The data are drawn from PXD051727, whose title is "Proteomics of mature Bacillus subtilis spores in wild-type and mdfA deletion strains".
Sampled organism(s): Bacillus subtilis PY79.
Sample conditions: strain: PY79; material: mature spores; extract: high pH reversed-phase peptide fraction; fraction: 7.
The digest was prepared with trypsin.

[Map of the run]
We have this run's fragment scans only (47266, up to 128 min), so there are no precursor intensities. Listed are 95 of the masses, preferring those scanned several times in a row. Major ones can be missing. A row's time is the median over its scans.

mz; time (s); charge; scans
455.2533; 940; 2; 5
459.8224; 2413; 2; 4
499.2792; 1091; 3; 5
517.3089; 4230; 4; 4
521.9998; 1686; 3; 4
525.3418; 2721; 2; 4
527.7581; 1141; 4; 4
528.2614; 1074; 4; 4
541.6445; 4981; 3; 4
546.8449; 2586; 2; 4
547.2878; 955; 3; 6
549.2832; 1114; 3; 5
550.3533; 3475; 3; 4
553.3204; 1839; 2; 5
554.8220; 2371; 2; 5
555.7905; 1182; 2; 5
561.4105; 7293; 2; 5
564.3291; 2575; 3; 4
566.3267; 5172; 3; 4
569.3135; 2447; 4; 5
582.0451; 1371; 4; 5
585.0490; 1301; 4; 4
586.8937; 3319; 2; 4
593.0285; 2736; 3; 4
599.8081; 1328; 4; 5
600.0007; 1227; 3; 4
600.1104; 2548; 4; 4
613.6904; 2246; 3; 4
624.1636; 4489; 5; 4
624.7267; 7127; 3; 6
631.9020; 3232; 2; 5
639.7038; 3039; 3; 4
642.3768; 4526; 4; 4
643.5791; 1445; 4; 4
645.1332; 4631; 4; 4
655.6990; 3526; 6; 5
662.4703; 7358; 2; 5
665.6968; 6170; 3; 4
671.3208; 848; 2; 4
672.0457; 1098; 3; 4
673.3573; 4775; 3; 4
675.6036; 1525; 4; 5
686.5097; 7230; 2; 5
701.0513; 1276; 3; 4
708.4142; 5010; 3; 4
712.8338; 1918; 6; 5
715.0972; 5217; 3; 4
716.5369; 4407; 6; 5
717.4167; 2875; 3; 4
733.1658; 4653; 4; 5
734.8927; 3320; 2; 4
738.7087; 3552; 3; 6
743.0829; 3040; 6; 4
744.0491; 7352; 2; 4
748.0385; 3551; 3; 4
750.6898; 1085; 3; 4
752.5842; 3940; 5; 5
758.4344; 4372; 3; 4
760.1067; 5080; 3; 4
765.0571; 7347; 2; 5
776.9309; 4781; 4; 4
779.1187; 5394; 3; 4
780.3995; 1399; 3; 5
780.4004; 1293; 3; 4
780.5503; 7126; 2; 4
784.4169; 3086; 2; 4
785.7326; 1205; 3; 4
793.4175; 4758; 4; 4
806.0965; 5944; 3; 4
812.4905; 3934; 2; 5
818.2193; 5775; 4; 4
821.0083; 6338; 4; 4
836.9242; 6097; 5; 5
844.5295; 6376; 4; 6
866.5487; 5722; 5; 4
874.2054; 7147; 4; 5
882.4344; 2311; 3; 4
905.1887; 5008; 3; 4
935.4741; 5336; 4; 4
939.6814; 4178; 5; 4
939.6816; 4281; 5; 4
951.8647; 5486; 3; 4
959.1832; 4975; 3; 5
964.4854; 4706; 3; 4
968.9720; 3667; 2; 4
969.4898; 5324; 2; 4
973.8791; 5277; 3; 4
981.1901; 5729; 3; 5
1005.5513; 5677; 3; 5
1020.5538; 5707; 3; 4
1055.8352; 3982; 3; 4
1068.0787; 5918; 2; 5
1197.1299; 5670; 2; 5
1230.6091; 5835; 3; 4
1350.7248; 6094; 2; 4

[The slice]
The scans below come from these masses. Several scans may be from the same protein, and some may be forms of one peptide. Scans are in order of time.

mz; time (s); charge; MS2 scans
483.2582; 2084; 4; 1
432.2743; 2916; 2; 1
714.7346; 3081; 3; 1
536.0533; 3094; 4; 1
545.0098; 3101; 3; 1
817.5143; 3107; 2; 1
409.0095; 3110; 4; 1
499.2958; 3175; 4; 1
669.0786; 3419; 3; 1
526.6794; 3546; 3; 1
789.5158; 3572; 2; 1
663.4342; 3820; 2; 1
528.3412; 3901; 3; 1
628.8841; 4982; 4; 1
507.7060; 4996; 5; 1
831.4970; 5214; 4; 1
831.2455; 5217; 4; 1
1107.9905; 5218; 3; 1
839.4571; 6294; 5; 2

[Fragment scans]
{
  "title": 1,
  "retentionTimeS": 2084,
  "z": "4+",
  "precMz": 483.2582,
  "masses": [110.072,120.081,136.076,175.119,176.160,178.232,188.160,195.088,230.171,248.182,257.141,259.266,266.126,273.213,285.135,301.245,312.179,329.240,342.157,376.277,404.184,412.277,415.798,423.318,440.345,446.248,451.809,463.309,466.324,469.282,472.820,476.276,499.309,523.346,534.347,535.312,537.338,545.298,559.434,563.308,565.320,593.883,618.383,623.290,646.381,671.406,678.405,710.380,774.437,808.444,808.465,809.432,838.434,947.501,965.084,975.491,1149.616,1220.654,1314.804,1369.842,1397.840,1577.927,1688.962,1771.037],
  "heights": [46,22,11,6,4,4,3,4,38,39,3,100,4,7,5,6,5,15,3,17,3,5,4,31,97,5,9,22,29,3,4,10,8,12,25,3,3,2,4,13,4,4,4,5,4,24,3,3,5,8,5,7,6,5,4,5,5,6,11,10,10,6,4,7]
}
Marked peaks: y1 +K(tmt) = 376.277; y2 +S = 463.309; y3 +A = 534.347; y4 +H = 671.406; y5 +H = 808.465; y8 +GHF = 1149.616; y9 +A = 1220.654; b1 +(tmt)-V = 329.240; b2 +M(ox) = 476.276; b3 +S = 563.308; b4 +F = 710.380; b6 +AG = 838.434; b7 +H = 975.491; b2-CH4SO = 412.277; b3-CH4SO = 499.309; b3-H2O = 545.298; b4-CH4SO = 646.381; b6-CH4SO = 774.437; a1 = 301.245; a3 = 535.312; a7 = 947.501; internal AGH = 266.126; internal GHF = 342.157; Imm-H = 110.072; Imm-F = 120.081; tag ion = 230.171
Sequences that fit:
#1 (tmt)-VM(ox)SFAGHFHHASK(tmt) (99%)

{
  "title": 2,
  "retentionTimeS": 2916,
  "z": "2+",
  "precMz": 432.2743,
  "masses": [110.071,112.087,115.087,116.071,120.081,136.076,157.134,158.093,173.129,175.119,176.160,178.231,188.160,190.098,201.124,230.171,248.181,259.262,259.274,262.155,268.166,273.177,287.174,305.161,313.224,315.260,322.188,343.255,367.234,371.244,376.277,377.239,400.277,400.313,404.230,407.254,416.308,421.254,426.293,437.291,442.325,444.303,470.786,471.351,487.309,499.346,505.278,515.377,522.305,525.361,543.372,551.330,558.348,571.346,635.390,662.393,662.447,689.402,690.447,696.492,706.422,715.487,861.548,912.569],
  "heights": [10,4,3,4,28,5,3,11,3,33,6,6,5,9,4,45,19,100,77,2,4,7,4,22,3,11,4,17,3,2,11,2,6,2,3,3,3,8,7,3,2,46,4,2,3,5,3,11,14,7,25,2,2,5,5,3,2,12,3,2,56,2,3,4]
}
Marked peaks: no assignments
Sequences that fit: not identified

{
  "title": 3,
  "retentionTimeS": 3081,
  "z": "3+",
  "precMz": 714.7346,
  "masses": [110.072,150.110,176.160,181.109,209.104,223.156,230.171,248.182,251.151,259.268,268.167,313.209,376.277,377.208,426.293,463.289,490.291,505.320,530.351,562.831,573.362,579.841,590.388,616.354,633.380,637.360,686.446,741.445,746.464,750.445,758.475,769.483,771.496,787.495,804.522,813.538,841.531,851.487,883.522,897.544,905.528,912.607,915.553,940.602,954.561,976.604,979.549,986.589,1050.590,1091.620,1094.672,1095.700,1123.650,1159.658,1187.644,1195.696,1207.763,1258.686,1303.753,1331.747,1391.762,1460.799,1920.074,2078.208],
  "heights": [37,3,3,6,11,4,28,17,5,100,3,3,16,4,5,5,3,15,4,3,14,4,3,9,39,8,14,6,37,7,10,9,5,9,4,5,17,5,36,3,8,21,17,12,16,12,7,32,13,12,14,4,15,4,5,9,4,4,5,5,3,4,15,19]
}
Marked peaks: y1 +K(tmt) = 376.277; y2 +E = 505.320; y3 +Q = 633.380; y4 +L = 746.464; y5 +H = 883.522; y6 +A = 954.561; y7 +H = 1091.620; y10 +TQA = 1391.762; b1 +(tmt)-M(ox) = 377.208; b2 +L = 490.291; b3 +F = 637.360; b4 +I = 750.445; b5 +T = 851.487; b6 +Q = 979.549; b7 +A = 1050.590; b8 +H = 1187.644; b9 +A = 1258.686; y3-NH3 = 616.354; b2-CH4SO = 426.293; b3-CH4SO = 573.362; b4-CH4SO = 686.446; b5-CH4SO = 787.495; b6-CH4SO = 915.553; b7-CH4SO = 986.589; b8-CH4SO = 1123.650; b10-CH4SO = 1331.747; a8 = 1159.658; Imm-H = 110.072; tag ion = 230.171
Sequences that fit:
#1 (tmt)-M(ox)LFITQAHAHLQEK(tmt) as its M+1 isotope (99%)

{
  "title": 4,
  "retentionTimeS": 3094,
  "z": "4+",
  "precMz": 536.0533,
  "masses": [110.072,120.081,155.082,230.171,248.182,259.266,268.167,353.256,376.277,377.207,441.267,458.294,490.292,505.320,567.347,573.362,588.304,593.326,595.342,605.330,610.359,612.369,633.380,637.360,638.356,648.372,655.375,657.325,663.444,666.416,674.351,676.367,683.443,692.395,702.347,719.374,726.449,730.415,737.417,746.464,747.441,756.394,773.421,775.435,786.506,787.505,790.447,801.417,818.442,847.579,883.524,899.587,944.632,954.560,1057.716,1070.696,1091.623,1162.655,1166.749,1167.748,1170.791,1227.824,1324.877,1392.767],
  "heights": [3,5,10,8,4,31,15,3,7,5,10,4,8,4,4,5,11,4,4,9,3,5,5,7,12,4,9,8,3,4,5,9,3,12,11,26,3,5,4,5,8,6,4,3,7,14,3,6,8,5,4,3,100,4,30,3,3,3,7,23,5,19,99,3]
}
Marked peaks: y1 +K(tmt) = 376.277; y2 +E = 505.320; y3 +Q = 633.380; y4 +L = 746.464; y5 +H = 883.524; y6 +A = 954.560; y7 +H = 1091.623; y8 +A = 1162.655; b1 +(tmt)-M(ox) = 377.207; b2 +L = 490.292; b3 +F = 637.360; b3-CH4SO = 573.362; Imm-H = 110.072; Imm-F = 120.081; tag ion = 230.171
Sequences that fit:
#1 (tmt)-M(ox)LFITQAHAHLQEK(tmt) (90%)

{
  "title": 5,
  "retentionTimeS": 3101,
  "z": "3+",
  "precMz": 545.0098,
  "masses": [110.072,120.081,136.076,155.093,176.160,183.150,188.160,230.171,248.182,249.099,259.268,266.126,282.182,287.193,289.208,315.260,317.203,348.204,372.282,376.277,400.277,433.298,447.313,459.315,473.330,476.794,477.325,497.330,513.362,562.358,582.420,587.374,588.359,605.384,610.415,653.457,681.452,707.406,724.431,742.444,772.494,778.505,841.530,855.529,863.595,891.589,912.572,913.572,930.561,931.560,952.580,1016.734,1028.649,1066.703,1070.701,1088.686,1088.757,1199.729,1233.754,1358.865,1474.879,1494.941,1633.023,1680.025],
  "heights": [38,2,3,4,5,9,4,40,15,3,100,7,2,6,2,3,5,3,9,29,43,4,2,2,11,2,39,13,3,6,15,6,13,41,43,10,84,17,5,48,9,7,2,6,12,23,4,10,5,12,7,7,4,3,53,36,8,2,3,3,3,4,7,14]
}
Marked peaks: y1 +K(tmt) = 376.277; y2 +T = 477.325; y3 +Q = 605.384; y4 +H = 742.444; y5 +I = 855.529; y6 +P = 952.580; y6 2+ = 476.794; y9 +PIA = 1233.754; b1 +(tmt)-G = 287.193; b2 +L = 400.277; b3 +P = 497.330; b4 +I = 610.415; b5 +A = 681.452; b6 +P = 778.505; b7 +I = 891.589; b8 +H = 1028.649; y2-H2O = 459.315; y3-H2O = 587.374; y3-NH3 = 588.359; y4-H2O = 724.431; a2 = 372.282; a4 = 582.420; a5 = 653.457; a7 = 863.595; precursor = 1633.023; internal HQ = 266.126; internal PIA = 282.182; internal PIH = 348.204; Imm-H = 110.072; tag ion = 230.171
Sequences that fit:
#1 (tmt)-GLPIAPIHQTK(tmt) (99%)

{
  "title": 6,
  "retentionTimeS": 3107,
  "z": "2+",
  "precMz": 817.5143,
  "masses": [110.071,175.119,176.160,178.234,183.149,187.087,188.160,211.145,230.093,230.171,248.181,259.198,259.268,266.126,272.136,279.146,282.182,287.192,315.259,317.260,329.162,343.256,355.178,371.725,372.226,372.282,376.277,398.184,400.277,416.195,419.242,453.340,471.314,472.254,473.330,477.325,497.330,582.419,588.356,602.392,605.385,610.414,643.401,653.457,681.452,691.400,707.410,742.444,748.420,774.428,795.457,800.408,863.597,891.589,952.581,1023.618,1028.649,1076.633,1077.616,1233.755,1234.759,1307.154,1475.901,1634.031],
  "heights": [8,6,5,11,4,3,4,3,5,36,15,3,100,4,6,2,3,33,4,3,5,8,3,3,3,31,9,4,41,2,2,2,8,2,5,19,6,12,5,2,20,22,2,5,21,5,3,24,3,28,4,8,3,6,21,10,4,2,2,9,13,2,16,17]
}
Marked peaks: y1 +K(tmt) = 376.277; y2 +T = 477.325; y3 +Q = 605.385; y4 +H = 742.444; y6 +PI = 952.581; y7 +A = 1023.618; y9 +PI = 1233.755; b1 +(tmt)-G = 287.192; b2 +L = 400.277; b3 +P = 497.330; b4 +I = 610.414; b5 +A = 681.452; b7 +PI = 891.589; b8 +H = 1028.649; y3-NH3 = 588.356; a1 = 259.198; a2 = 372.282; a4 = 582.419; a5 = 653.457; a7 = 863.597; internal LP-CO = 183.149; internal LP = 211.145; internal HQ = 266.126; internal PIA = 282.182; internal APIH = 419.242; Imm-H = 110.071; tag ion = 230.171; y9 M+1 = 1234.759
Sequences that fit:
#1 (tmt)-GLPIAPIHQTK(tmt) as its M+1 isotope (99%)

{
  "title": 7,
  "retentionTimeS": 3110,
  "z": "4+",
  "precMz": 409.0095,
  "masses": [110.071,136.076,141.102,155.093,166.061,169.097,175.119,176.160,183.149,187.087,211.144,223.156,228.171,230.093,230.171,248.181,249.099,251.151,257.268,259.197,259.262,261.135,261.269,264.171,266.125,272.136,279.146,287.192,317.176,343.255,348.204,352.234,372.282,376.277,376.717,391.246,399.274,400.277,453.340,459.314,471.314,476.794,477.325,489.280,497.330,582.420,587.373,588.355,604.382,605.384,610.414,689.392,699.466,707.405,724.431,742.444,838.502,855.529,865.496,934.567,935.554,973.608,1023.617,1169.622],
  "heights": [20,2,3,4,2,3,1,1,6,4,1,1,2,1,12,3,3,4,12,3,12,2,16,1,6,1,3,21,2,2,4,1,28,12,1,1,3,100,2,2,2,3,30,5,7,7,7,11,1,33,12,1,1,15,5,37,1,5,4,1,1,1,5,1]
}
The same neutral mass as scan 5, in a different charge state and at about the same time. Recurring here: scan 5's b3, b4, y1, y2, y3, y4, y5 and y6 2+.
Marked peaks: y1 +K(tmt) = 376.277; y2 +T = 477.325; y3 +Q = 605.384; y4 +H = 742.444; y5 +I = 855.529; y6 2+ +P = 476.794; y7 +A = 1023.617; b1 +(tmt)-G = 287.192; b2 +L = 400.277; b3 +P = 497.330; b4 +I = 610.414; y2-H2O = 459.314; y3-H2O = 587.373; y3-NH3 = 588.355; y4-H2O = 724.431; y5-NH3 = 838.502; y6-H2O = 934.567; y6-NH3 = 935.554; a1 = 259.197; a2 = 372.282; a4 = 582.420; internal AP-CO = 141.102; internal AP = 169.097; internal LP-CO = 183.149; internal LP = 211.144; internal IH-CO = 223.156; internal IH = 251.151; internal HQ = 266.125; internal PIH = 348.204; Imm-H = 110.071; tag ion = 230.171
Sequences that fit:
#1 (tmt)-GLPIAPIHQTK(tmt) (99%)

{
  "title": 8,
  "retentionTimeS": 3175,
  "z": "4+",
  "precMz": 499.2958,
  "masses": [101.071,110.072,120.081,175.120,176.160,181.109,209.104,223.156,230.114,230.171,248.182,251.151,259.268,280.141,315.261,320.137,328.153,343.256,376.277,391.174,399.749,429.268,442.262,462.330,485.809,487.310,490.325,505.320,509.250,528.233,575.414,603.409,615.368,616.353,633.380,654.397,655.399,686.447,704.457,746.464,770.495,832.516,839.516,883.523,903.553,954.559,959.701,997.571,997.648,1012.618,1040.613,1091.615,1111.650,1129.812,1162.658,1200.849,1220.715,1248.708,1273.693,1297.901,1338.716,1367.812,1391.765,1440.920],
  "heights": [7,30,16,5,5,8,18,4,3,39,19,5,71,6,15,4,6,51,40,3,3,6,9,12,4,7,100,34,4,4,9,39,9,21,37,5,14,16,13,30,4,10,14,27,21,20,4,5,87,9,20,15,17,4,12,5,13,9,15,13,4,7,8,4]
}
Relative to scan 4, this peptide measures about 147.03 Da lighter. The peaks in common include that scan's y1, y2, y3, y4, y5, y6, y7 and y8. Moved by the same mass: scan 4's b2 to 343.256 (b1 here), b3 to 490.325 (b2 here).
Marked peaks: y1 +K(tmt) = 376.277; y2 +E = 505.320; y3 +Q = 633.380; y4 +L = 746.464; y5 +H = 883.523; y5 2+ = 442.262; y6 +A = 954.559; y7 +H = 1091.615; y8 +A = 1162.658; y10 +TQ = 1391.765; b1 +(tmt)-L = 343.256; b2 +F = 490.325; b3 +I = 603.409; b4 +T = 704.457; b5 +Q = 832.516; b6 +A = 903.553; b7 +H = 1040.613; b8 +A = 1111.650; b9 +H = 1248.708; y2-H2O = 487.310; y3-H2O = 615.368; y3-NH3 = 616.353; y9-NH3 = 1273.693; b4-H2O = 686.447; a1 = 315.261; a2 = 462.330; a3 = 575.414; a7 = 1012.618; a9 = 1220.715; internal AH-CO = 181.109; internal AH = 209.104; internal HL-CO = 223.156; internal TQ = 230.114; internal HL = 251.151; internal AHA = 280.141; Imm-Q = 101.071; Imm-H = 110.072; Imm-F = 120.081; tag ion = 230.171
Sequences that fit:
#1 (tmt)-LFITQAHAHLQEK(tmt) (99%)

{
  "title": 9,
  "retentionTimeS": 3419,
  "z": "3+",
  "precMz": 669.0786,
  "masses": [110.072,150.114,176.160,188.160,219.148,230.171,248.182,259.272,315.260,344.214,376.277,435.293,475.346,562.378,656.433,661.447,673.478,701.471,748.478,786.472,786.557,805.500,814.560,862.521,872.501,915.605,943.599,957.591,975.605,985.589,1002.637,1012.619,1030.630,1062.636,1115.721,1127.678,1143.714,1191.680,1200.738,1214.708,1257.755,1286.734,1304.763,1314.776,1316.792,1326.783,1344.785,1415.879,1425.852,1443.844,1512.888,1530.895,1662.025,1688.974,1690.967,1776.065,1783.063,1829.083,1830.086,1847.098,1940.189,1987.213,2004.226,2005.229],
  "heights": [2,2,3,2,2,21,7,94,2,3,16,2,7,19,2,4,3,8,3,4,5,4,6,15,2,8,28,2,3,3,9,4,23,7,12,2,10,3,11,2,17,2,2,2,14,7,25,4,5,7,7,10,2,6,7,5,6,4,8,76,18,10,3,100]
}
Marked peaks: y1 +K(tmt) = 376.277; y2 +V = 475.346; y3 +S = 562.378; y4 +V = 661.447; y5 +S = 748.478; y6 +G = 805.500; y7 +G = 862.521; y8 +L = 975.605; y9 +S = 1062.636; y10 +E = 1191.680; y11 +L = 1304.763; y12 +K(tmt) = 1662.025; b1 +(tmt)-N = 344.214; b2 +K(tmt) = 701.471; b3 +L = 814.560; b4 +E = 943.599; b5 +S = 1030.630; b6 +L = 1143.714; b7 +G = 1200.738; b8 +G = 1257.755; b9 +S = 1344.785; b11 +VS = 1530.895; y8-H2O = 957.591; b5-H2O = 1012.619; b9-H2O = 1326.783; b10-H2O = 1425.852; b11-H2O = 1512.888; a2 = 673.478; a3 = 786.557; a4 = 915.605; a5 = 1002.637; a6 = 1115.721; a9 = 1316.792; precursor = 2005.229; tag ion = 230.171
Sequences that fit:
#1 (tmt)-NK(tmt)LESLGGSVSVK(tmt) (99%)

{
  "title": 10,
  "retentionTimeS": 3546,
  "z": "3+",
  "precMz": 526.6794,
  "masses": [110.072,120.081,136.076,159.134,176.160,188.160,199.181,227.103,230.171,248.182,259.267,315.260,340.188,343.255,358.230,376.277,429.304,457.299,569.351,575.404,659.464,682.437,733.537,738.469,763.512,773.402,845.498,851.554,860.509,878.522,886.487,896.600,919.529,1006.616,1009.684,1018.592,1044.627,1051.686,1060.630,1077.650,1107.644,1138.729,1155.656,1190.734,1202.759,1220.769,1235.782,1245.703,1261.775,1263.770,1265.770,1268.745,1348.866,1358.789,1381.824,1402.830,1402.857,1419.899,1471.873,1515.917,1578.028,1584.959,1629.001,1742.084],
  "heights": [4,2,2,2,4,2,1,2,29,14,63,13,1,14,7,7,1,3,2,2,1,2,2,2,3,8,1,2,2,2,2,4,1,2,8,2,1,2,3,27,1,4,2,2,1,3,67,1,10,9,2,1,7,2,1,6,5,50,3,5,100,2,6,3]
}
Marked peaks: y1 +K(tmt) = 376.277; y2 +K(tmt) = 733.537; y3 +Y = 896.600; y4 +L = 1009.684; y5 +E = 1138.729; y6 +P = 1235.782; b1 +(tmt)-L = 343.255; b3 +PE = 569.351; b4 +L = 682.437; b5 +Y = 845.498; b6 +K(tmt) = 1202.759; a1 = 315.260; precursor = 1578.028; internal PEL = 340.188; internal PELYK(tmt) = 860.509; Imm-Y = 136.076; tag ion = 230.171
Sequences that fit:
#1 (tmt)-LPELYK(tmt)K(tmt) (99%)

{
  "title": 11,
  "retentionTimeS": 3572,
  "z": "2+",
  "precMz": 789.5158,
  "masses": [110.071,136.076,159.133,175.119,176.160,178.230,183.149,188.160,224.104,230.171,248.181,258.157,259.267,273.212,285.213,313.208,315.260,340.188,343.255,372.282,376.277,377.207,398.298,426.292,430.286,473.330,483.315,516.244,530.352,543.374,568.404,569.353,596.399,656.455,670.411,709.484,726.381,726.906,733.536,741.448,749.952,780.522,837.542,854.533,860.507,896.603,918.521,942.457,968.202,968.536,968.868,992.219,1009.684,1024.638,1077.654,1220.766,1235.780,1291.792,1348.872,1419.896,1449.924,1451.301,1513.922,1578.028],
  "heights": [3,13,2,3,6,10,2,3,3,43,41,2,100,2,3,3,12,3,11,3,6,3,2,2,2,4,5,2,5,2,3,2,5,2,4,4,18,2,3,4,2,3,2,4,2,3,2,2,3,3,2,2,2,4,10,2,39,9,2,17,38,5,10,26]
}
The same neutral mass as scan 10, at another charge and at about the same time. Shared peaks include scan 10's b1, b3, y1, y2, y3, y4 and y6.
Marked peaks: y1 +K(tmt) = 376.277; y2 +K(tmt) = 733.536; y3 +Y = 896.603; y4 +L = 1009.684; y6 +PE = 1235.780; b1 +(tmt)-L = 343.255; b3 +PE = 569.353; a1 = 315.260; precursor = 1578.028; Imm-Y = 136.076; tag ion = 230.171
Sequences that fit:
#1 (tmt)-LPELYK(tmt)K(tmt) (95%)

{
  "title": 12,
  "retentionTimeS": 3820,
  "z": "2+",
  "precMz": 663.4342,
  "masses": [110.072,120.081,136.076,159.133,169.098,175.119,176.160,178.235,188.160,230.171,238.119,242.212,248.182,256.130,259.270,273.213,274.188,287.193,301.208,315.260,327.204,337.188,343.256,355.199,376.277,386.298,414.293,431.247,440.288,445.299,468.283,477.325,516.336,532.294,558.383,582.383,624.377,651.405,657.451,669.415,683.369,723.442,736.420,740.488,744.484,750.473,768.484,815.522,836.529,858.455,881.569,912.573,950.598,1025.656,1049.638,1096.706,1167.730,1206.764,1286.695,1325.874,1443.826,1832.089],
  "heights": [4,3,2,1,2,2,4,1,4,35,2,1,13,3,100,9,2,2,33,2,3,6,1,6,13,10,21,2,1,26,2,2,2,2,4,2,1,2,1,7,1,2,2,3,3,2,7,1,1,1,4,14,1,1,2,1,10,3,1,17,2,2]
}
Marked peaks: no assignments
Sequences that fit: unassigned

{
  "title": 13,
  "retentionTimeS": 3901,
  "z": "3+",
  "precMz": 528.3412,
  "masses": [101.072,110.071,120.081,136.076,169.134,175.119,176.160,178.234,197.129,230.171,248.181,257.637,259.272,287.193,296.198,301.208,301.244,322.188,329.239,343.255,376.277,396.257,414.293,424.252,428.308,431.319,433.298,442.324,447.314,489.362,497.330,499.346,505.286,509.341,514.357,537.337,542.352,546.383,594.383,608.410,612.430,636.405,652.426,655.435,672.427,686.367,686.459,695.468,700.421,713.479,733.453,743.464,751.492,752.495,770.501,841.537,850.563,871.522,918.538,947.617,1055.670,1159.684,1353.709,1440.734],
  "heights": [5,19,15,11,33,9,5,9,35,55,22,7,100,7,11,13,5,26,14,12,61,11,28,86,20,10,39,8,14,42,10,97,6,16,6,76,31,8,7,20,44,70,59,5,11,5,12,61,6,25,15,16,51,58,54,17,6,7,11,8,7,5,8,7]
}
Marked peaks: y1 +K(tmt) = 376.277; y2 +L = 489.362; y3 +Y = 652.426; y4 +V = 751.492; y5 +V = 850.563; y6 +P = 947.617; b1 +(tmt)-G = 287.193; b2 +H = 424.252; b3 +I = 537.337; b4 +V = 636.405; b5 +P = 733.453; a2 = 396.257; a3 = 509.341; a4 = 608.410; internal VPV = 296.198; Imm-H = 110.071; Imm-Y = 136.076; tag ion = 230.171
Sequences that fit:
#1 (tmt)-GHIVPVVYLK(tmt) (99%)

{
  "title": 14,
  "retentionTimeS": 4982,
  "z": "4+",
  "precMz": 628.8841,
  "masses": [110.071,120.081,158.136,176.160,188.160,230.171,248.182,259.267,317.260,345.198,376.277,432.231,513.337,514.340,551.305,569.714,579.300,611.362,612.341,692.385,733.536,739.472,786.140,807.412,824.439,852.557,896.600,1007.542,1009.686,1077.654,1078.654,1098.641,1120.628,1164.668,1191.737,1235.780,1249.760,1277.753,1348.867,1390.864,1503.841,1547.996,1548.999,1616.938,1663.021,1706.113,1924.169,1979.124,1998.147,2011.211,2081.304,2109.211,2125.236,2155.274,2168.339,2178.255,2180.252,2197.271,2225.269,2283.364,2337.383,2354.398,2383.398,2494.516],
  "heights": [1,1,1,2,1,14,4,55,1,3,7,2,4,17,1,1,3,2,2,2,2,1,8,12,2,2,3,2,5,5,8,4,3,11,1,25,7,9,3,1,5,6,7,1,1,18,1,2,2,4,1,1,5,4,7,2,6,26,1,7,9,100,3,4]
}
Compared with scan 11, this peptide measures about 934.49 Da heavier. Recurring here: scan 11's y1, y2, y3, y4 and y6. Shifted by that mass: that scan's b1 to 1277.753 (b7 here), b3 to 1503.841 (b9 here).
Marked peaks: y1 +K(tmt) = 376.277; y2 +K(tmt) = 733.536; y3 +Y = 896.600; y4 +L = 1009.686; y6 +PE = 1235.780; y7 +L = 1348.867; y8 +K(tmt) = 1706.113; y11 +FLD = 2081.304; y12 +S = 2168.339; b1 +(tmt)-D = 345.198; b2 +S = 432.231; b3 +F = 579.300; b4 +L = 692.385; b5 +D = 807.412; b6 +K(tmt) = 1164.668; b7 +L = 1277.753; b9 +PE = 1503.841; b10 +L = 1616.938; a3 = 551.305; a7 = 1249.760; Imm-F = 120.081; tag ion = 230.171
Sequences that fit:
#1 (tmt)-DSFLDK(tmt)LPELYK(tmt)K(tmt) (99%)

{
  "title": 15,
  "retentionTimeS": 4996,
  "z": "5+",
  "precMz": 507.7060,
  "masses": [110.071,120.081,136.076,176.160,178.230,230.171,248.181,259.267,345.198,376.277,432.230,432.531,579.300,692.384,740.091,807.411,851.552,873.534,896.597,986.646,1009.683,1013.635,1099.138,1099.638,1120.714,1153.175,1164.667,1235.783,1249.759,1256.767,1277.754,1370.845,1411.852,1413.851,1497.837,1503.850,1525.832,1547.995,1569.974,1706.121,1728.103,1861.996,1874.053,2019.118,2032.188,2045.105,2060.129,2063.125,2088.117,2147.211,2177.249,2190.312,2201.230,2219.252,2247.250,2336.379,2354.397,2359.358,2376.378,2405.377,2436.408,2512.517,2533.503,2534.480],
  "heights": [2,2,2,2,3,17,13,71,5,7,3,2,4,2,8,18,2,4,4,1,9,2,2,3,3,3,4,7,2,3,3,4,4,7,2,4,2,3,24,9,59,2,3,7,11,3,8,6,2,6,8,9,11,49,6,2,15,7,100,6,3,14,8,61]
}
Compared with scan 14, the neutral mass is about 21.99 Da heavier. Shared peaks include scan 14's b3, b4, b5, b6, b7, y1, y3 and y4. Shifted by that mass: scan 14's b9 to 1525.832, y7 to 1370.845, y8 to 1728.103, y12 to 2190.312.
Marked peaks: y1 +K(tmt) = 376.277; y3 +YK(tmt) = 896.597; y4 +L = 1009.683; y7 +LPE(na) = 1370.845; y8 +K(tmt) = 1728.103; y12 = 2190.312; b1 +(tmt)-D = 345.198; b2 +S = 432.230; b3 +F = 579.300; b4 +L = 692.384; b5 +D = 807.411; b6 +K(tmt) = 1164.667; b7 +L = 1277.754; b9 +PE(na) = 1525.832; a7 = 1249.759; a9 = 1497.837; Imm-F = 120.081; Imm-Y = 136.076; tag ion = 230.171
Sequences that fit:
#1 (tmt)-DSFLDK(tmt)LPELYK(tmt)K(tmt) plus a sodium ion in place of a proton (+21.982 Da), site not determined (90%)

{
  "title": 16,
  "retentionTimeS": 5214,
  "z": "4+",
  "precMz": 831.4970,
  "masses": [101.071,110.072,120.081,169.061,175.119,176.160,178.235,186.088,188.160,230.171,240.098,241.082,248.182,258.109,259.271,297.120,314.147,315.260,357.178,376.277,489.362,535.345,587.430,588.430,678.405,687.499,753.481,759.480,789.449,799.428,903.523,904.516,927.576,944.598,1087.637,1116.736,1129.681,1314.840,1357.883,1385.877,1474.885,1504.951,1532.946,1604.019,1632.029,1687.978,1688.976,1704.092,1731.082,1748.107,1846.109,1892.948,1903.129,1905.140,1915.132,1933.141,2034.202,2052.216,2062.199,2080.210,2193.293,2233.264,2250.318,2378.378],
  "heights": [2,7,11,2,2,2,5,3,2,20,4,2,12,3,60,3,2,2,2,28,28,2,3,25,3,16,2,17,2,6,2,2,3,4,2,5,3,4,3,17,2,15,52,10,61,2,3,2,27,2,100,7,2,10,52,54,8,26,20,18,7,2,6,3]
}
Marked peaks: y1 +K(tmt) = 376.277; y2 +L = 489.362; y3 +V = 588.430; y4 +V = 687.499; y6 +QE = 944.598; y8 +GQ = 1129.681; b1 +(tmt)-K(tmt) = 587.430; b3 +GD = 759.480; b4 +K(tmt) = 1116.736; b6 +PT = 1314.840; b7 +A = 1385.877; b8 +F = 1532.946; b10 +VV = 1731.082; b11 +D = 1846.109; b12 +S = 1933.141; b13 +F = 2080.210; b14 +I = 2193.293; b15 +G = 2250.318; b16 +Q = 2378.378; y6-NH3 = 927.576; b12-H2O = 1915.132; b13-H2O = 2062.199; a7 = 1357.883; a8 = 1504.951; a12 = 1905.140; a13 = 2052.216; internal GQ = 186.088; internal QE-H2O = 240.098; internal QE = 258.109; internal GQQ = 314.147; internal QEV = 357.178; Imm-Q = 101.071; Imm-F = 120.081; tag ion = 230.171
Sequences that fit:
#1 (tmt)-K(tmt)GDK(tmt)PTAFVVDSFIGQQEVVLK(tmt) as its M+1 isotope (99%)

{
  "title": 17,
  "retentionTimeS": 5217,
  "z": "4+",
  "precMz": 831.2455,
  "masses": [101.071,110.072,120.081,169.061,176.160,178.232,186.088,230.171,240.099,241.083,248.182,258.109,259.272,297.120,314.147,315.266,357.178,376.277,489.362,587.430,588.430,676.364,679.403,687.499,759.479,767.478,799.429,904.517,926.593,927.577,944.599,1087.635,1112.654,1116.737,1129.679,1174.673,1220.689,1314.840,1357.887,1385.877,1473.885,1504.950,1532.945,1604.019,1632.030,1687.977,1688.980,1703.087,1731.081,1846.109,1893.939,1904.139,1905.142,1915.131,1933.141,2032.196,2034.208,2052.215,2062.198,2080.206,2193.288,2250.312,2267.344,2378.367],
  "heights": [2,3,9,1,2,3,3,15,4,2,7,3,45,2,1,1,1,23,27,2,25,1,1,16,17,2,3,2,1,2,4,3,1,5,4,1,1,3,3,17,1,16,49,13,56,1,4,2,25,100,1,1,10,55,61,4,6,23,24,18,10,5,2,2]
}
Marked peaks: y1 +K(tmt) = 376.277; y2 +L = 489.362; y3 +V = 588.430; y4 +V = 687.499; y6 +QE = 944.599; y8 +GQ = 1129.679; b1 +(tmt)-K(tmt) = 587.430; b3 +GD = 759.479; b4 +K(tmt) = 1116.737; b6 +PT = 1314.840; b7 +A = 1385.877; b8 +F = 1532.945; b10 +VV = 1731.081; b11 +D = 1846.109; b12 +S = 1933.141; b13 +F = 2080.206; b14 +I = 2193.288; b15 +G = 2250.312; b16 +Q = 2378.367; y6-H2O = 926.593; y6-NH3 = 927.577; y8-NH3 = 1112.654; b12-H2O = 1915.131; b13-H2O = 2062.198; a7 = 1357.887; a8 = 1504.950; a10 = 1703.087; a12 = 1905.142; a13 = 2052.215; internal GQ = 186.088; internal QE-H2O = 240.099; internal QE = 258.109; internal GQQ = 314.147; internal QEV = 357.178; Imm-Q = 101.071; Imm-F = 120.081; tag ion = 230.171
Sequences that fit:
#1 (tmt)-K(tmt)GDK(tmt)PTAFVVDSFIGQQEVVLK(tmt) (99%)

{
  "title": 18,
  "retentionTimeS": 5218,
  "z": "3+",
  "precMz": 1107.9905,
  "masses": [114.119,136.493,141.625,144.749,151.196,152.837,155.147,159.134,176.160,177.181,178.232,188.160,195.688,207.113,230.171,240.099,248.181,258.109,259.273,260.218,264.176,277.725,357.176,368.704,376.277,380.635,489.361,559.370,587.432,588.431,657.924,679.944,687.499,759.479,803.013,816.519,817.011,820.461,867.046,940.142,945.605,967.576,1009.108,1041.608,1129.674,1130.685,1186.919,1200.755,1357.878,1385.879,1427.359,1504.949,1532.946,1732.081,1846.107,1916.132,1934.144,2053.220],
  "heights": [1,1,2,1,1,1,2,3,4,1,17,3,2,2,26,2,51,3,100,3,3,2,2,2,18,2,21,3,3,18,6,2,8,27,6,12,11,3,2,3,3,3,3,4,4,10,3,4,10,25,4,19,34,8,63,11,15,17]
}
Same neutral mass as scan 17, at another charge and at about the same time. Shared peaks include that scan's b7, b8, b11, y1, y2, y3, y4 and y8.
Marked peaks: y1 +K(tmt) = 376.277; y2 +L = 489.361; y3 +V = 588.431; y4 +V = 687.499; y8 = 1129.674; b1 +(tmt)-K(tmt) = 587.432; b3 +GD = 759.479; b6 2+ +K(tmt)PT = 657.924; b7 +A = 1385.879; b8 +F = 1532.946; b11 +VVD = 1846.107; b12-NH3 = 1916.132; a7 = 1357.878; a8 = 1504.949; internal QE-H2O = 240.099; internal QE = 258.109; internal QEV = 357.176; tag ion = 230.171
Sequences that fit:
#1 (tmt)-K(tmt)GDK(tmt)PTAFVVDSFIGQQEVVLK(tmt) (99%)

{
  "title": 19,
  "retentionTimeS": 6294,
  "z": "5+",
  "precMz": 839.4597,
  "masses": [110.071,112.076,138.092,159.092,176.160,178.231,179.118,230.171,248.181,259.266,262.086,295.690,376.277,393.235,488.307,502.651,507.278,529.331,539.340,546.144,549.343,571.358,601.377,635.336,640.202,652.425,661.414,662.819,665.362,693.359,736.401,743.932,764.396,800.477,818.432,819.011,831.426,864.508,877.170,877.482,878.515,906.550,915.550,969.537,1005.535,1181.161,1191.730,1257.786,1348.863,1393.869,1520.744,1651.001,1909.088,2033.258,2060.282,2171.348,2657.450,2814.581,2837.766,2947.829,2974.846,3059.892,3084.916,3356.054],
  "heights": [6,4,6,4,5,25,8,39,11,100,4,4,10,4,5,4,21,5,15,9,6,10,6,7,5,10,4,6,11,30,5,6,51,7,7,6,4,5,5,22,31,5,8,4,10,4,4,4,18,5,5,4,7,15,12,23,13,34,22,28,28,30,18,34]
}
Marked peaks: y1 +K(tmt) = 376.277; y2 +Y = 539.340; y3 +L = 652.425; y5 +PE = 878.515; y7 +K(tmt)L = 1348.863; y18 = 2814.581; b1 +(tmt)-Y = 393.235; b2 +N = 507.278; b3 +W = 693.359; b4 +A = 764.396; b5 +L = 877.482; b6 +Q = 1005.535; y12-NH3 = 1909.088; a3 = 665.362; a4 = 736.401; Imm-W = 159.092; tag ion = 230.171
Sequences that fit:
#1 (tmt)-YNWALQNM(ox)ISVEESK(tmt)DSFLDK(tmt)LPELYK(tmt) (90%)

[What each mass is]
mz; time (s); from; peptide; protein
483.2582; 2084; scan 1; (tmt)-VM(ox)SFAGHFHHASK(tmt); cotS
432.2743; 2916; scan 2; unassigned; -
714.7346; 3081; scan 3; (tmt)-M(ox)LFITQAHAHLQEK(tmt) as its M+1 isotope; cotS
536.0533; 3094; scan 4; (tmt)-M(ox)LFITQAHAHLQEK(tmt); cotS
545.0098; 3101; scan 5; (tmt)-GLPIAPIHQTK(tmt); cotS
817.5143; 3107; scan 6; (tmt)-GLPIAPIHQTK(tmt) as its M+1 isotope; cotS
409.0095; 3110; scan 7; (tmt)-GLPIAPIHQTK(tmt); cotS
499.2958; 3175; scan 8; (tmt)-LFITQAHAHLQEK(tmt); cotS
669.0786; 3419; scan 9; (tmt)-NK(tmt)LESLGGSVSVK(tmt); cheA
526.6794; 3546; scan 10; (tmt)-LPELYK(tmt)K(tmt); cotS
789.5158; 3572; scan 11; (tmt)-LPELYK(tmt)K(tmt); cotS
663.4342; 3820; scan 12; unassigned; -
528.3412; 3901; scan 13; (tmt)-GHIVPVVYLK(tmt); cheA
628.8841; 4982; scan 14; (tmt)-DSFLDK(tmt)LPELYK(tmt)K(tmt); cotS
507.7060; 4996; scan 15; (tmt)-DSFLDK(tmt)LPELYK(tmt)K(tmt) + a sodium ion in place of a proton (+21.982 Da) (site open); cotS
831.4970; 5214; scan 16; (tmt)-K(tmt)GDK(tmt)PTAFVVDSFIGQQEVVLK(tmt) as its M+1 isotope; cheA
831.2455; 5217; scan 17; (tmt)-K(tmt)GDK(tmt)PTAFVVDSFIGQQEVVLK(tmt); cheA
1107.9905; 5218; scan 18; (tmt)-K(tmt)GDK(tmt)PTAFVVDSFIGQQEVVLK(tmt); cheA
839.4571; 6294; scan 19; (tmt)-YNWALQNM(ox)ISVEESK(tmt)DSFLDK(tmt)LPELYK(tmt); cotS

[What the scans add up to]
- Scans 1, 3, 4, 5, 6, 7, 8, 10, 11, 14, 15 and 19: 7 peptides of Spore coat protein S (cotS, P46914). These scans cover residues 58-82, 117-129 and 316-343 of its 351 residues.
- Scans 9, 13, 16, 17 and 18: 3 peptides of Chemotaxis protein CheA (cheA, P29072). These scans cover residues 511-523, 586-595 and 617-638 of its 672 residues.